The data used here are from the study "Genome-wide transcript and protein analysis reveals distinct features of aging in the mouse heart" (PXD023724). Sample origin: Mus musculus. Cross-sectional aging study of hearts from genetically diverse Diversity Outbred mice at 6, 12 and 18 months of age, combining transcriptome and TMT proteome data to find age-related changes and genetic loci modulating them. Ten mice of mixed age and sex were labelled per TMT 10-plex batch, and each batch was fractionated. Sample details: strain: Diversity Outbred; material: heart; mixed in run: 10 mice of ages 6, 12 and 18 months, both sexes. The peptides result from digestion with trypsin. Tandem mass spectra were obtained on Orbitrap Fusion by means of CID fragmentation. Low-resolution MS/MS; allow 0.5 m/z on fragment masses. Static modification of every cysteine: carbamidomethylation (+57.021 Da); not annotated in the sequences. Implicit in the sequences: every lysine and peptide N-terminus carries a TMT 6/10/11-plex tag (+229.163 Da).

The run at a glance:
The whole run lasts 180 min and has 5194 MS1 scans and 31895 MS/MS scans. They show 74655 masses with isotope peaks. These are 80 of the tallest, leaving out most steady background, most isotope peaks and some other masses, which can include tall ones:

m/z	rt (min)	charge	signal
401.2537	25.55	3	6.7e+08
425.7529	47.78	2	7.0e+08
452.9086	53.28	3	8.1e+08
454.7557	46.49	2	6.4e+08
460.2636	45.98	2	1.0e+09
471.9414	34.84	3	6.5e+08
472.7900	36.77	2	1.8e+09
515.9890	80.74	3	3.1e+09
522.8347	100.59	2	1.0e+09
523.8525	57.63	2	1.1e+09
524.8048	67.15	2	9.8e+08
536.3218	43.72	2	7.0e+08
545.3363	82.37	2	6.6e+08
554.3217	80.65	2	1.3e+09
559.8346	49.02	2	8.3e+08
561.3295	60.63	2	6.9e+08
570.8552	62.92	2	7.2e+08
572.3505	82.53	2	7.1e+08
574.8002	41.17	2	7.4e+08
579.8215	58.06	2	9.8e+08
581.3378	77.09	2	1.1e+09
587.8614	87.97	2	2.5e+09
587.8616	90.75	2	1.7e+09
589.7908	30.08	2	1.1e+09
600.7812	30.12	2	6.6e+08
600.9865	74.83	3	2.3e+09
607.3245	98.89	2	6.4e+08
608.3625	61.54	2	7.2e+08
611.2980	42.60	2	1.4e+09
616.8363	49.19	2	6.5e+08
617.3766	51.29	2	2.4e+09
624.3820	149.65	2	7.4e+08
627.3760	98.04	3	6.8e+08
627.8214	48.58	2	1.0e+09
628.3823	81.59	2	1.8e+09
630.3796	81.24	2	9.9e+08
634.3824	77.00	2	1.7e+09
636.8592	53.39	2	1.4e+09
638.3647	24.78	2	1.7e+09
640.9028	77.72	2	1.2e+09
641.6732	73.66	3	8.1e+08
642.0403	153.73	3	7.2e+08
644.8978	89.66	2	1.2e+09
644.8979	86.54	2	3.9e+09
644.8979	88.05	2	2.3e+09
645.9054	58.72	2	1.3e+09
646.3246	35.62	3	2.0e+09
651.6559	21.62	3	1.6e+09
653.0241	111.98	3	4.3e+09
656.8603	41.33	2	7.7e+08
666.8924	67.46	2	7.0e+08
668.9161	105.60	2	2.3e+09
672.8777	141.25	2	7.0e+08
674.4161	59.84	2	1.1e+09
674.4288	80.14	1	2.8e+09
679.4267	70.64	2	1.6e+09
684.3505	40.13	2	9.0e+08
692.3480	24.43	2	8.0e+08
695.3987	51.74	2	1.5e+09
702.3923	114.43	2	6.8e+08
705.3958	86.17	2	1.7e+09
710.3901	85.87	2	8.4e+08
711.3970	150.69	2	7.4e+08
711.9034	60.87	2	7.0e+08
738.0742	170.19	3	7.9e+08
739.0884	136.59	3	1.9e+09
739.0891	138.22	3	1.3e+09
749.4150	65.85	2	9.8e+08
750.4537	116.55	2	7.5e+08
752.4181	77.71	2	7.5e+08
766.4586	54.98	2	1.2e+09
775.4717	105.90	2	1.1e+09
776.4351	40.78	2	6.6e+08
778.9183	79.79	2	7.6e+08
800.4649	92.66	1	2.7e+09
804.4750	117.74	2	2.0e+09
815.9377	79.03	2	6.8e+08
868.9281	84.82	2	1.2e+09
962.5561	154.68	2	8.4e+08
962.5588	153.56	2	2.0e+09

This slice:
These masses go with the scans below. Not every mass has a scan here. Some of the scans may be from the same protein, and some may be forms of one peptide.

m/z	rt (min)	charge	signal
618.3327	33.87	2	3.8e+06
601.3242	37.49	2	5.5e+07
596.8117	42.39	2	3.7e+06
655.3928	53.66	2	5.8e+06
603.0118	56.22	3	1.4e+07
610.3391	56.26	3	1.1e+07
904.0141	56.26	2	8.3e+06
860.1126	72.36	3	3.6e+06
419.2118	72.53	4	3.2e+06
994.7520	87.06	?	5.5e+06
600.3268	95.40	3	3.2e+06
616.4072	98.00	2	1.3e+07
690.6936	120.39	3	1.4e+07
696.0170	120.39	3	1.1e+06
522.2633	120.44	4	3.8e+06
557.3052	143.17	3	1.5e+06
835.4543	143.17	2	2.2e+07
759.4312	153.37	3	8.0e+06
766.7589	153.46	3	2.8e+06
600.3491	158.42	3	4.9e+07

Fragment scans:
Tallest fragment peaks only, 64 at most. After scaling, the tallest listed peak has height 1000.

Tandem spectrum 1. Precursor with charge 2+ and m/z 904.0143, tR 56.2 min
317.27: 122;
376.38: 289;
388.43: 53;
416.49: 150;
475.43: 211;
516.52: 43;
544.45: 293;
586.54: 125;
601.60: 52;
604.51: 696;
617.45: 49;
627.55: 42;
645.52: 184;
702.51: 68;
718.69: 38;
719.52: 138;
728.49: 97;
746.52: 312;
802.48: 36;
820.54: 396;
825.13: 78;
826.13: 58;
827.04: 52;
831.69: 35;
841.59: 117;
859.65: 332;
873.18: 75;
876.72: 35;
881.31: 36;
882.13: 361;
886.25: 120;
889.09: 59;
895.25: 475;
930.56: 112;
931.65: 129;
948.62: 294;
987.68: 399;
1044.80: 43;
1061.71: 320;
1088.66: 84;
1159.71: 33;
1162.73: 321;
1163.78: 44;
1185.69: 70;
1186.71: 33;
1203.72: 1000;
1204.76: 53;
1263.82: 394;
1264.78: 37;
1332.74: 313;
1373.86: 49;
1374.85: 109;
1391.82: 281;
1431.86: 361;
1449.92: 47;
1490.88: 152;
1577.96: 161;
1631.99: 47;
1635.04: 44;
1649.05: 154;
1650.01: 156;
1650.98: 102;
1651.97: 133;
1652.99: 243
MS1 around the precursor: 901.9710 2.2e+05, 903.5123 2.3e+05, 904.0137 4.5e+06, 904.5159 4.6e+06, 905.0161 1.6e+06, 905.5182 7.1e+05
Proposed sequence: SVQTTLQTDEVK
Reliability: confident
From: Erlin-1 (Erlin1, Q91X78) (or a close relative)
Identified fragments:
ion	m/z
b1	317.27
y1	376.38
a2	388.43
b2	416.49
y2	475.43
a3	516.52
b3	544.45
y3-H2O	586.54
y3	604.51
a4	617.45
b4-H2O	627.55
b4	645.52
y4-NH3	702.51
y4	719.52
b5-H2O	728.49
b5	746.52
y5-H2O	802.48
y5	820.54
a6	831.69
b6-H2O	841.59
b6	859.65
precursor-H2O²⁺	895.25
y6-H2O	930.56
y6-NH3	931.65
y6	948.62
b7	987.68
y7-NH3	1044.80
y7	1061.71
b8	1088.66
y8	1162.73
y8 13C	1163.78
b9-H2O	1185.69
b9	1203.72
b9 13C	1204.76
y9	1263.82
y9 13C	1264.78
b10	1332.74
y10-H2O	1373.86
y10-NH3	1374.85
y10	1391.82
b11	1431.86
y11	1490.88

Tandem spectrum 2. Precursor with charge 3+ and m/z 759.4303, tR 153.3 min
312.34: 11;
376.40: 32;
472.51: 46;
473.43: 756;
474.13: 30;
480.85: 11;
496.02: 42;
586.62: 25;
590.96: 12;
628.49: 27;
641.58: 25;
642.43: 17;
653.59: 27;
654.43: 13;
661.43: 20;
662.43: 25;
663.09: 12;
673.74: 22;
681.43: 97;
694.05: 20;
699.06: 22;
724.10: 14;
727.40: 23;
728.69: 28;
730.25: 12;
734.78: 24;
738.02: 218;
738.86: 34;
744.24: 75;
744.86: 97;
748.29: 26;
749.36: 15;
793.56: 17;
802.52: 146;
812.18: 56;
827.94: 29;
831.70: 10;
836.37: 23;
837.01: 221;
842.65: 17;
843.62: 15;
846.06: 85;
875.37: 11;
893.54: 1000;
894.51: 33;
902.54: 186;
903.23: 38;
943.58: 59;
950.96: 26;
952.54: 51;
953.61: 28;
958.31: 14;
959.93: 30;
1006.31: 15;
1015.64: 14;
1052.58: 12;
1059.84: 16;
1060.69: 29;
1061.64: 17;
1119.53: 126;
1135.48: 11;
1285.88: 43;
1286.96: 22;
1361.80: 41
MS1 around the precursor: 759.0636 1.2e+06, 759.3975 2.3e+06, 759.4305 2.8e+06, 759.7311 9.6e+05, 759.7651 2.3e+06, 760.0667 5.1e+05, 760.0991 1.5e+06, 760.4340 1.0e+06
Proposed sequence: LDGLVDTPTGYIESLPK
Reliability: confident
From: Nucleosome assembly protein 1-like 1 (Nap1l1, P28656)
Identified fragments:
ion	m/z
y1	376.40
y2	473.43
y3	586.62
b4	628.49
b11²⁺	681.43
b5	727.40
b12²⁺	738.02
y5	802.52
b14-H2O²⁺	837.01
b14²⁺	846.06
b15-H2O²⁺	893.54
b15²⁺	902.54
b7	943.58
y7-H2O	1060.69
y7-H2O 13C	1061.64
b11	1361.80

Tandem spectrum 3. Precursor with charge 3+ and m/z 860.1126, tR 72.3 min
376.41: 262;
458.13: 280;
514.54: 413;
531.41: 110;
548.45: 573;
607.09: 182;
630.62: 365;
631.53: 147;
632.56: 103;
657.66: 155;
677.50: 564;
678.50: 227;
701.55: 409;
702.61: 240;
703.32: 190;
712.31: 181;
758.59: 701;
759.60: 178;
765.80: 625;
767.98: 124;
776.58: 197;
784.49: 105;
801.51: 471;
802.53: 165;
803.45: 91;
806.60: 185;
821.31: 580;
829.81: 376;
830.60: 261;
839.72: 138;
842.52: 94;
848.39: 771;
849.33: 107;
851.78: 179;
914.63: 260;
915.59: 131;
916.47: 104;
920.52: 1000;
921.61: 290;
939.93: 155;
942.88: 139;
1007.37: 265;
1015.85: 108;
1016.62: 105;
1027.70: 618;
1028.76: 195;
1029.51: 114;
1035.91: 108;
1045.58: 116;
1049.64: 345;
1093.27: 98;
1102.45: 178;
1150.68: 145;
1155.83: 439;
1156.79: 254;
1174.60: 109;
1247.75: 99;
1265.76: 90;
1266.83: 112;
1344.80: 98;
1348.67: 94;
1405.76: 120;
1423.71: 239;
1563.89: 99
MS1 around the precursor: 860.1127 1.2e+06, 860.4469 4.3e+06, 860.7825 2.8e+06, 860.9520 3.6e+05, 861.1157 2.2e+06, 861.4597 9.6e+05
Proposed sequence: VTTVAGVGIQGTDTEGGEEGDK
Reliability: confident
From: NHL repeat-containing protein 2 (Nhlrc2, Q8BZW8)
Identified fragments:
ion	m/z
y1	376.41
b9²⁺	514.54
b3	531.41
y3	548.45
b11²⁺	607.09
b4	630.62
b4 13C	631.53
b12²⁺	657.66
y4	677.50
y4 13C	678.50
b5	701.55
b5 13C	702.61
y12²⁺	712.31
b6	758.59
b6 13C	759.60
b14²⁺	765.80
y13²⁺	776.58
y5	806.60
b15-H2O²⁺	821.31
b15²⁺	829.81
b7-H2O	839.72
b8	914.63
b8 13C	915.59
y7	920.52
y7 13C	921.61
y17²⁺	939.93
b9	1027.70
b9 13C	1028.76
y8	1049.64
b21-H2O²⁺	1093.27
b21²⁺	1102.45
y9	1150.68
b10	1155.83
b10 13C	1156.79
y10-H2O	1247.75
y10	1265.76
y12-H2O	1405.76
y12	1423.71

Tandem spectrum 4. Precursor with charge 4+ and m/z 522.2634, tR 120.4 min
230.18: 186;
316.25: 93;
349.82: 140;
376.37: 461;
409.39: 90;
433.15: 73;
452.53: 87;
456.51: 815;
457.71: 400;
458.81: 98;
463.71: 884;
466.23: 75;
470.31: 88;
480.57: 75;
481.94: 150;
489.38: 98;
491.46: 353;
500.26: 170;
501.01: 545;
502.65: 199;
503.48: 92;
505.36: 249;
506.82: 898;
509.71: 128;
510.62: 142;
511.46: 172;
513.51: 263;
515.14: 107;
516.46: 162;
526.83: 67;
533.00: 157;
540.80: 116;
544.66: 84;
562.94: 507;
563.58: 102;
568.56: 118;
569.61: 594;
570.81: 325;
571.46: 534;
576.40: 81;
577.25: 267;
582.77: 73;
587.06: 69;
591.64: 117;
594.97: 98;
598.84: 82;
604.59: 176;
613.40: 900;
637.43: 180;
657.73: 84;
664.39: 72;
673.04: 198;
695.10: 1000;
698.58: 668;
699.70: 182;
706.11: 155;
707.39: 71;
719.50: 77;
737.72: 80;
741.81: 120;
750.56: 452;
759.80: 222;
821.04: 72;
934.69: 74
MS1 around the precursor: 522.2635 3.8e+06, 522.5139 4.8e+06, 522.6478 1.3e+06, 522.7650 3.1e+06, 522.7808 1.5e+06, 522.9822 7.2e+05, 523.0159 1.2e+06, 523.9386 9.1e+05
Proposed sequence: LLLEYTDTSYEDK, carrying a calcium ion in place of two protons (+37.947 Da) at an undetermined site
Reliability: fairly confident
From: Glutathione S-transferase Mu 2 (Gstm2, P15626)
Identified fragments:
ion	m/z
y1	376.37
b2	456.51
b6²⁺	481.94
y2	491.46
y6²⁺	505.36
y7²⁺	562.94
b3	569.61
y8²⁺	613.40
y9²⁺	695.10
b4	698.58
b4 13C	699.70
b10-H2O²⁺	706.11

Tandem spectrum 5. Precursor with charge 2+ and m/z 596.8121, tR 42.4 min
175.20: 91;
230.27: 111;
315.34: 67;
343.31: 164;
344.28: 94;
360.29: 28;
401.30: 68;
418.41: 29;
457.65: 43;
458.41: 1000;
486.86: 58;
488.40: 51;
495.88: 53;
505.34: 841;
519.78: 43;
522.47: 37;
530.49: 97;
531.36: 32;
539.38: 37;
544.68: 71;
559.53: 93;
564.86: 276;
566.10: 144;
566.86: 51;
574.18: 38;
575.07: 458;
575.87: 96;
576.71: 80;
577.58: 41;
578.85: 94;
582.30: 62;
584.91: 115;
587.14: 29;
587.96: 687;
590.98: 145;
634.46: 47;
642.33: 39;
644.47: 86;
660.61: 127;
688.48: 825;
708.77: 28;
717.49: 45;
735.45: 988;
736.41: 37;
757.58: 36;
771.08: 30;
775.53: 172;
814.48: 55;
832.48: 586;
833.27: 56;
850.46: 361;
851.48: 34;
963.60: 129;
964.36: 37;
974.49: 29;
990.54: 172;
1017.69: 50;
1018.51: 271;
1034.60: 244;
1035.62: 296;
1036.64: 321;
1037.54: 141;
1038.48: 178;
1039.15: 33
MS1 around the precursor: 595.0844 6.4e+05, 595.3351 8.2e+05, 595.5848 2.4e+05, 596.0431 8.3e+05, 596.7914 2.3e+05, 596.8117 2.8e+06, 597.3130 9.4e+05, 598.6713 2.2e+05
Proposed sequence: IDTESGWR
Reliability: confident
From: Microtubule-actin cross-linking factor 1, isoforms 1/2/3/4 (Macf1, Q9QXZ0)
Identified fragments:
ion	m/z
y1	175.20
a1	315.34
b1	343.31
y3-NH3	401.30
y3	418.41
b2	458.41
y4-NH3	488.40
y4	505.34
b3	559.53
precursor-H2O²⁺	587.96
y5	634.46
b4	688.48
y6-H2O	717.49
y6	735.45
y6 13C	736.41
b5-H2O	757.58
b5	775.53
b6-H2O	814.48
b6	832.48
y7	850.46
y7 13C	851.48
a7	990.54
b7	1018.51

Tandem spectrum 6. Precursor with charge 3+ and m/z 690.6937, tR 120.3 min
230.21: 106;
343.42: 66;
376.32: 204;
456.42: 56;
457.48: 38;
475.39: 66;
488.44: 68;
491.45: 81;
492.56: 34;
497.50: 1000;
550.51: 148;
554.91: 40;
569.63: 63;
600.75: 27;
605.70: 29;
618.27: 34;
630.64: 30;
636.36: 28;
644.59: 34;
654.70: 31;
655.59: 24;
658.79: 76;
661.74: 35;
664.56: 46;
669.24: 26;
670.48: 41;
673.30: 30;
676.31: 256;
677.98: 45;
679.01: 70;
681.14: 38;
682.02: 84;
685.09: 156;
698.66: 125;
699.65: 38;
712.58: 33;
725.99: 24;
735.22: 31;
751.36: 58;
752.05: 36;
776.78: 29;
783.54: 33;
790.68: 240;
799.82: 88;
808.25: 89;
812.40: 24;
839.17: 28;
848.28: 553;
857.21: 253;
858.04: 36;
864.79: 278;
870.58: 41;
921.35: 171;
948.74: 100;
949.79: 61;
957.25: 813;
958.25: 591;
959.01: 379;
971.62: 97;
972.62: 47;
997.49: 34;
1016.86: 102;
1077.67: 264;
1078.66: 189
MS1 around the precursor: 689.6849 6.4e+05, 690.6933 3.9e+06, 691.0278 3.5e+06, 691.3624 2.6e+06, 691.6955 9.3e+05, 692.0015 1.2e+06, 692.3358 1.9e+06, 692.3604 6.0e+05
Proposed sequence: LLLEYTDTSYEDK and a sodium ion in place of a proton (+21.982 Da), position not fixed by the fragments
Reliability: tentative
From: Glutathione S-transferase Mu 2 (Gstm2, P15626), if the peptide is right
Identified fragments:
ion	m/z
b1	343.42
y1	376.32
b2	456.42
y2	491.45
y2 13C	492.56
b7²⁺	550.51
y7²⁺	554.91
b3	569.63
b9²⁺	644.59
precursor-H2O³⁺	685.09
b4	698.66
b4 13C	699.65
b10²⁺	725.99
y10²⁺	751.36
y4	783.54
b11²⁺	790.68
y11²⁺	808.25
b12²⁺	848.28
y12²⁺	864.79
y5	870.58
y6	971.62
y6 13C	972.62

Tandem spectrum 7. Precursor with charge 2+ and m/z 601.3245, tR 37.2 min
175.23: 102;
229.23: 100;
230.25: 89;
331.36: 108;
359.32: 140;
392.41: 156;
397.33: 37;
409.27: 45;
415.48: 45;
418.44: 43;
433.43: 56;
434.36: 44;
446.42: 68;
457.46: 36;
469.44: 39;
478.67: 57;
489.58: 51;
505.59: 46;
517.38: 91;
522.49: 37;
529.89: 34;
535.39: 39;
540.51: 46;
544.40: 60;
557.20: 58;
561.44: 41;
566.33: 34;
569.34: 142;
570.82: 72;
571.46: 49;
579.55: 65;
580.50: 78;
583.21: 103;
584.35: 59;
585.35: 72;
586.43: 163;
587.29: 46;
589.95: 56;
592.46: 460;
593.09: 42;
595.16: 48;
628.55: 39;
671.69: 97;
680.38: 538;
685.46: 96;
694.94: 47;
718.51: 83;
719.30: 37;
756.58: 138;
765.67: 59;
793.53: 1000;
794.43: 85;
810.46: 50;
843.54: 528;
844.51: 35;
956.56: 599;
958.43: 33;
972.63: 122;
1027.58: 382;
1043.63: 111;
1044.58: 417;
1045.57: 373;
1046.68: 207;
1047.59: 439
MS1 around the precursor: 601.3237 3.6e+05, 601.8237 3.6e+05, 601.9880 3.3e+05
Proposed sequence: ESAYLYAR
Reliability: confident
From: Mimecan (Ogn, Q62000)
Identified fragments:
ion	m/z
y1	175.23
y2-NH3	229.23
a1	331.36
b1	359.32
y3	409.27
a2	418.44
b2	446.42
b3	517.38
y4	522.49
precursor-H2O²⁺	592.46
b4	680.38
y5	685.46
y6	756.58
b5	793.53
b5 13C	794.43
y7	843.54
y7 13C	844.51
b6	956.56
b7	1027.58

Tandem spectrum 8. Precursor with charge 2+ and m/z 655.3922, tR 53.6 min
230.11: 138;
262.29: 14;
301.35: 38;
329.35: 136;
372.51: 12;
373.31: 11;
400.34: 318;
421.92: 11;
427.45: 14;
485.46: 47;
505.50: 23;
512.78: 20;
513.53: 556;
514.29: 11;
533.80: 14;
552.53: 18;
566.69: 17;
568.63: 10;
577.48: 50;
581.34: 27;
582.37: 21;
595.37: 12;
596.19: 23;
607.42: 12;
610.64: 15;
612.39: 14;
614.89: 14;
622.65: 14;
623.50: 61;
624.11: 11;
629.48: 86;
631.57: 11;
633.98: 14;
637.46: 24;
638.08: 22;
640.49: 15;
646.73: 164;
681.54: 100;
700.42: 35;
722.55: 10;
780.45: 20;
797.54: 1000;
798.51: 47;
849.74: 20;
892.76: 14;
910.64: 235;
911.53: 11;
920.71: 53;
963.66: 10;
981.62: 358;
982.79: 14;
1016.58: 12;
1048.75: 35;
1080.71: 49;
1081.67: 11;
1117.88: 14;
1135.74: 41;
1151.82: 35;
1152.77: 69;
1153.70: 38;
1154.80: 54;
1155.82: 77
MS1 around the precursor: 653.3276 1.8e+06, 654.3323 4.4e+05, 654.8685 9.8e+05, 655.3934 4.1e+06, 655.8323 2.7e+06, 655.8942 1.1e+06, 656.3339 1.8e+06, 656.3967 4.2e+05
Proposed sequence: VALPAPAAQSR
Reliability: confident
From: Papilin (Papln, Q9EPX2)
Identified fragments:
ion	m/z
y2	262.29
a1	301.35
b1	329.35
b2	400.34
a3	485.46
b3	513.53
y6	629.48
precursor-H2O²⁺	646.73
b5	681.54
y7	700.42
y8-NH3	780.45
y8	797.54
y8 13C	798.51
b7	849.74
y9	910.64
y9 13C	911.53
b8	920.71
y10	981.62
y10 13C	982.79
b9	1048.75
b10	1135.74

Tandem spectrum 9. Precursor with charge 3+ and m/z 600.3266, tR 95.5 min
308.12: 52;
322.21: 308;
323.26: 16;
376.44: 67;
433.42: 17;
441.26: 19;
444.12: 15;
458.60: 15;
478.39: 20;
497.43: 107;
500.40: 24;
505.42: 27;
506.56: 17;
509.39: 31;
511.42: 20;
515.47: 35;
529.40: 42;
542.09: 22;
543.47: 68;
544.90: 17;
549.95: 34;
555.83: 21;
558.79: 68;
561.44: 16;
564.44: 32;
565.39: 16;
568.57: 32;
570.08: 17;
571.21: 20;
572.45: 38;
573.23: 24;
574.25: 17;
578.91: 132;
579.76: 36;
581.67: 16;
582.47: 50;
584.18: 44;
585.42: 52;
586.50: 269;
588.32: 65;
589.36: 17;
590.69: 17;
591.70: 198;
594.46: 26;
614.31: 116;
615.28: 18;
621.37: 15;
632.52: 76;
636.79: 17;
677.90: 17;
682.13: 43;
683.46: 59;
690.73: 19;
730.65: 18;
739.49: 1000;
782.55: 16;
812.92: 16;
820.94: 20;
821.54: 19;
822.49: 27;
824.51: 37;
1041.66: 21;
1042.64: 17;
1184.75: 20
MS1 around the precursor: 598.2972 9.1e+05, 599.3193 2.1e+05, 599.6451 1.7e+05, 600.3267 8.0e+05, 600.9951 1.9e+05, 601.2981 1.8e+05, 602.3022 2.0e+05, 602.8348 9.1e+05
Proposed sequence: RGGDLSTTVFVDFR
Reliability: confident
From: Sodium/calcium exchanger 1 (Slc8a1, P70414)
Identified fragments:
ion	m/z
y2	322.21
b3	500.40
b8²⁺	509.39
b9²⁺	558.79
precursor-H2O³⁺	594.46
b10²⁺	632.52
b11²⁺	682.13
y5	683.46
b12²⁺	739.49

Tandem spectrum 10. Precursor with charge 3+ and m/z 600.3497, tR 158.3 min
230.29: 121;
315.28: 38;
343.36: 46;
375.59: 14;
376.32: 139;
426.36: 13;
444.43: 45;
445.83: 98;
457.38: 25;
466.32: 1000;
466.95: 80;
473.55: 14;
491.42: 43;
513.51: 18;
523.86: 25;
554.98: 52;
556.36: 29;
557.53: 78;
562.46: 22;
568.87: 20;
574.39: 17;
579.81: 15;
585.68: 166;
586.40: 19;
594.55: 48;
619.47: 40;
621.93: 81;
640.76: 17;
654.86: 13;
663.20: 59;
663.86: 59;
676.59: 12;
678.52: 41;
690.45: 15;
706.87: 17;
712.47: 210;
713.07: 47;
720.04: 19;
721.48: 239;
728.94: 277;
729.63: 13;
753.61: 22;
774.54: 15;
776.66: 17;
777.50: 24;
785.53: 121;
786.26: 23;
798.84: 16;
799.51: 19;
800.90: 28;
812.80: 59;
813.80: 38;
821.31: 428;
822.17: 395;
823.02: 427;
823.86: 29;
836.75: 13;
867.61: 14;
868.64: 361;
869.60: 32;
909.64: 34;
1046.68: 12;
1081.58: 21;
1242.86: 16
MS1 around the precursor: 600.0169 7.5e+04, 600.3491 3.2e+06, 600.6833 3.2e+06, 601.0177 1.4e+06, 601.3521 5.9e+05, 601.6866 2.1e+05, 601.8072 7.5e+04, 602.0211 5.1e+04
Proposed sequence: not identified

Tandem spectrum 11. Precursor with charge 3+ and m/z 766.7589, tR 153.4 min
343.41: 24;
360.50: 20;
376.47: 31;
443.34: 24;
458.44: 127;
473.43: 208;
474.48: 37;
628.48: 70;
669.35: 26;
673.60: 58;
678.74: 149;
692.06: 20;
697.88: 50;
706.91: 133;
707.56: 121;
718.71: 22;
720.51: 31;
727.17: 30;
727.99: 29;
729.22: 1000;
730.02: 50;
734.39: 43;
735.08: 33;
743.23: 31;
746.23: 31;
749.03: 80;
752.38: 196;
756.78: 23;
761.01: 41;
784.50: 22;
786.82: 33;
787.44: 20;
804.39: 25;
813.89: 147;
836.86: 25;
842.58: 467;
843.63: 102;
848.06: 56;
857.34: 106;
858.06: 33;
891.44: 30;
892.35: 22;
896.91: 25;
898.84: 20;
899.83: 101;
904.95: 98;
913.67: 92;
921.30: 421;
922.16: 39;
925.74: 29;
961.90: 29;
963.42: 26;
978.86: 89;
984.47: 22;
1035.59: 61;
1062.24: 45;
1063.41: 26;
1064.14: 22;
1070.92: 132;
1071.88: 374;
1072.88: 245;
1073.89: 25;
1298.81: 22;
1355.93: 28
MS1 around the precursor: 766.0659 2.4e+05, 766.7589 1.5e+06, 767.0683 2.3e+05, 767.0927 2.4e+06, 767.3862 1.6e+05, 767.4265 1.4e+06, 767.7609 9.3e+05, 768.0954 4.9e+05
Proposed sequence: not identified

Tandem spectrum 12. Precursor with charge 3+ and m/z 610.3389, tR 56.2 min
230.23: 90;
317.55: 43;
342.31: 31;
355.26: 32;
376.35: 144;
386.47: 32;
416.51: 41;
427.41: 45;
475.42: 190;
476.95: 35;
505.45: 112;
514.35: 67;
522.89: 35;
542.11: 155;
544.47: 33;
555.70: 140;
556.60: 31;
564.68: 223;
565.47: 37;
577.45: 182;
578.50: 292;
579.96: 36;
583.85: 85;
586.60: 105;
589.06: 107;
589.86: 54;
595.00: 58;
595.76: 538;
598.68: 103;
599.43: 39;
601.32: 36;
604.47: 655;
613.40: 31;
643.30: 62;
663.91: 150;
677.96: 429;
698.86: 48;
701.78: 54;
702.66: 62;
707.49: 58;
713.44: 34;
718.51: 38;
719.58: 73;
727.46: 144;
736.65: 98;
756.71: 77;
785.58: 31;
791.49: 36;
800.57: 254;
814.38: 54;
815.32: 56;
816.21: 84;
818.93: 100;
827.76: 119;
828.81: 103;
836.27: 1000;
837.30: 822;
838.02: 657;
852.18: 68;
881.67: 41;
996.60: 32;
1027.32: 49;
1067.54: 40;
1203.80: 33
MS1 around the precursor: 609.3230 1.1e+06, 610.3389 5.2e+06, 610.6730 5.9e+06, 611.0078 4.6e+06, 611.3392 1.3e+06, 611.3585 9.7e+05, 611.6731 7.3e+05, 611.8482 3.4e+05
Proposed sequence: not identified

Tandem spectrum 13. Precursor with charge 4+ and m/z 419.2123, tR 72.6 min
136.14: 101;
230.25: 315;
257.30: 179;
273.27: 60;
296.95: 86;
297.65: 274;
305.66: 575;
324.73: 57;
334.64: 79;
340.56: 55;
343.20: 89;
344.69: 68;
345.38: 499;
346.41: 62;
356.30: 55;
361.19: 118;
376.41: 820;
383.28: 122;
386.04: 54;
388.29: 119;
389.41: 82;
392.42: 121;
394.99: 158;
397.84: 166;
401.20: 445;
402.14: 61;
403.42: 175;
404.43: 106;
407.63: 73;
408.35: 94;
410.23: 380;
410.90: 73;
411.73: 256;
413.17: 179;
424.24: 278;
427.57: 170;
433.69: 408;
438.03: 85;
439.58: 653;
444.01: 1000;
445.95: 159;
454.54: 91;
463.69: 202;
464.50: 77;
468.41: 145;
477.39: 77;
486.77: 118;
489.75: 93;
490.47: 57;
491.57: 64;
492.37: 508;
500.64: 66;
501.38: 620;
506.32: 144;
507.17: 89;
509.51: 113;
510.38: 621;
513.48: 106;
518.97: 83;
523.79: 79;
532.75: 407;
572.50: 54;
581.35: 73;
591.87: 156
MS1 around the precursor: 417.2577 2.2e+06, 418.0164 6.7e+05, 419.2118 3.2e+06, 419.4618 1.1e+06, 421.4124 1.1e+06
Proposed sequence: no confident match

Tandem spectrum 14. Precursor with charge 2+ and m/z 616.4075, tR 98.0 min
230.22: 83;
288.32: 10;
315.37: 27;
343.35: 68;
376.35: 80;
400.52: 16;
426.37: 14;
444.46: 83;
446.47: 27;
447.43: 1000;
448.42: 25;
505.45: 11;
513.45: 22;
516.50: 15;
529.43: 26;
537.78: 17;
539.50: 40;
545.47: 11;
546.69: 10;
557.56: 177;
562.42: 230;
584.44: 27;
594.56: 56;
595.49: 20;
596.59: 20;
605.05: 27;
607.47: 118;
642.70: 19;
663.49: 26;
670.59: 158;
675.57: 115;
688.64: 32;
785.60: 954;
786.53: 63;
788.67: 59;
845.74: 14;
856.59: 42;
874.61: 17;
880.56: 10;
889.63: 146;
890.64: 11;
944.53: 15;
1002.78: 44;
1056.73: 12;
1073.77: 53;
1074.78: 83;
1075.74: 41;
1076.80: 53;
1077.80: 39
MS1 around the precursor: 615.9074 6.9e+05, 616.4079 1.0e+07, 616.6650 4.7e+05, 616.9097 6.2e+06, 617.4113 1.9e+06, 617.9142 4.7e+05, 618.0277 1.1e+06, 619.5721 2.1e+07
Proposed sequence: LTLLN(deam)AK
Reliability: confident
From: Mimecan (Ogn, Q62000)
Identified fragments:
ion	m/z
a1	315.37
b1	343.35
y1	376.35
b2-H2O	426.37
b2	444.46
y2	447.43
y2 13C	448.42
a3	529.43
b3-H2O	539.50
b3	557.56
y3	562.42
precursor-H2O²⁺	607.47
b4	670.59
y4	675.57
b5	785.60
b5 13C	786.53
y5	788.67
b6	856.59
y6	889.63
y6 13C	890.64

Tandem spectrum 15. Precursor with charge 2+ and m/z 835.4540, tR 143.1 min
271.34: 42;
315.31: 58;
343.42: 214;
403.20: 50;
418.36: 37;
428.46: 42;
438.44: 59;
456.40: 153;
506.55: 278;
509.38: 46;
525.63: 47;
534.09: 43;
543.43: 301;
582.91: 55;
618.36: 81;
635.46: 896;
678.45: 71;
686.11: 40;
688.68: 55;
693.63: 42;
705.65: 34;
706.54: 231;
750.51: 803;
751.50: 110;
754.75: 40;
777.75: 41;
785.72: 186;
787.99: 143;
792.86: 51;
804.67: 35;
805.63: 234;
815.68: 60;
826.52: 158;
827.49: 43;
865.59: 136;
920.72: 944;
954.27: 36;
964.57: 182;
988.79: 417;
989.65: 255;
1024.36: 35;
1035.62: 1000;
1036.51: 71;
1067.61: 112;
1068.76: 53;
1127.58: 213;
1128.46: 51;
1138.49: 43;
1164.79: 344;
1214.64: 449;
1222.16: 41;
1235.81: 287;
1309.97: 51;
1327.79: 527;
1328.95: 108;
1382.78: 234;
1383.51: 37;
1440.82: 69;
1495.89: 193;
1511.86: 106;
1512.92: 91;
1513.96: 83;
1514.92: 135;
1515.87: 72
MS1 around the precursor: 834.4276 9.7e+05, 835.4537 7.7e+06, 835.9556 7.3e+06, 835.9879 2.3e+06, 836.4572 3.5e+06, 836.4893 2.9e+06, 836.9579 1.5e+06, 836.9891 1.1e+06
Proposed sequence: LLSYVDDEAFIR
Reliability: confident
From: Glycogen phosphorylase, muscle form (Pygm, Q9WUB3)
Identified fragments:
ion	m/z
y2-NH3	271.34
a1	315.31
b1	343.42
y3-NH3	418.36
a2	428.46
b2-H2O	438.44
b2	456.40
y4	506.55
b3	543.43
y5-NH3	618.36
y5	635.46
a4	678.45
b4-H2O	688.68
b4	706.54
y6	750.51
y6 13C	751.50
a5	777.75
b5	805.63
precursor-H2O²⁺	826.52
y7	865.59
b6	920.72
y8	964.57
b7	1035.62
b7 13C	1036.51
y9	1127.58
y9 13C	1128.46
b8	1164.79
y10	1214.64
b9	1235.81
y11	1327.79
y11 13C	1328.95
b10	1382.78
b11	1495.89

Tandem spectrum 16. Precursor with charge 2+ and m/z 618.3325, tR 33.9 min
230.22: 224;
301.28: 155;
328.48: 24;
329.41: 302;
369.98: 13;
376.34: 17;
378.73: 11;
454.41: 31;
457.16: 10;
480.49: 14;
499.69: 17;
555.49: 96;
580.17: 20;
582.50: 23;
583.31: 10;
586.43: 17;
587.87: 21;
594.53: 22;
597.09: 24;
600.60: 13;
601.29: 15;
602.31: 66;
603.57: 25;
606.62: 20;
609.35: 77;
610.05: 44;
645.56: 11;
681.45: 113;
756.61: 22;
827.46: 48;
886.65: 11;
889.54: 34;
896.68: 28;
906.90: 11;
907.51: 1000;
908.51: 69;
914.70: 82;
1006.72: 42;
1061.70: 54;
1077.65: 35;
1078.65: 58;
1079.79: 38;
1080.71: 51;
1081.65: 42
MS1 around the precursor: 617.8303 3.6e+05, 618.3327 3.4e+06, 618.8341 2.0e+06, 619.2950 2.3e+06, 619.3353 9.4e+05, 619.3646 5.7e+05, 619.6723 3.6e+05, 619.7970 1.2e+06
Proposed sequence: VPESNASFR
Reliability: confident
From: A-kinase anchor protein 6 (Akap6, Q2VEB4)
Identified fragments:
ion	m/z
a1	301.28
b1	329.41
y8²⁺	454.41
b3	555.49
y5	594.53
y6	681.45
b5	756.61
b6	827.46
y8-H2O	889.54
b7-H2O	896.68
y8	907.51
y8 13C	908.51
b7	914.70
b8	1061.70

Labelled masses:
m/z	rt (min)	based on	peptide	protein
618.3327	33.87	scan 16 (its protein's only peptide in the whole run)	VPESNASFR	Akap6 (rests on one peptide)
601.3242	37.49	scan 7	ESAYLYAR	Ogn
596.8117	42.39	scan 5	IDTESGWR	Macf1
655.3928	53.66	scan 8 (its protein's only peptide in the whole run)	VALPAPAAQSR	Papln (rests on one peptide)
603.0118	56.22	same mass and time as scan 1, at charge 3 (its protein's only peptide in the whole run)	SVQTTLQTDEVK	Erlin1 (or a close relative) (rests on one peptide)
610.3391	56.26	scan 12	no label	-
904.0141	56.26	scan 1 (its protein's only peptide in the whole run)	SVQTTLQTDEVK	Erlin1 (or a close relative) (rests on one peptide)
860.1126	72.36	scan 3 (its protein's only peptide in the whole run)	VTTVAGVGIQGTDTEGGEEGDK	Nhlrc2 (rests on one peptide)
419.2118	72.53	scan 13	no label	-
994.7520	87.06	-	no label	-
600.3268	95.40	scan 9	RGGDLSTTVFVDFR	Slc8a1
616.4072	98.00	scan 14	LTLLN(deam)AK	Ogn
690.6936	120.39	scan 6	LLLEYTDTSYEDK plus a sodium ion in place of a proton (+21.982 Da), site not determined (only a guess)	Gstm2, if the peptide is right
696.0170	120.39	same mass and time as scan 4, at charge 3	LLLEYTDTSYEDK with a calcium ion in place of two protons (+37.947 Da); the site is not settled	Gstm2
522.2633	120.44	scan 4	LLLEYTDTSYEDK, carrying a calcium ion in place of two protons (+37.947 Da) at an undetermined site	Gstm2
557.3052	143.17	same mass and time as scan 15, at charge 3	LLSYVDDEAFIR	Pygm
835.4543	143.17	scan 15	LLSYVDDEAFIR	Pygm
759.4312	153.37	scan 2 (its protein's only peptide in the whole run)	LDGLVDTPTGYIESLPK	Nap1l1 (rests on one peptide)
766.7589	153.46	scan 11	no label	-
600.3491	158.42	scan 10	no label	-

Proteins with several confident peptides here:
- Scans 7 and 14: 2 peptides of Mimecan (Ogn, Q62000). These scans cover residues 120-127 and 189-195 of its 298 residues.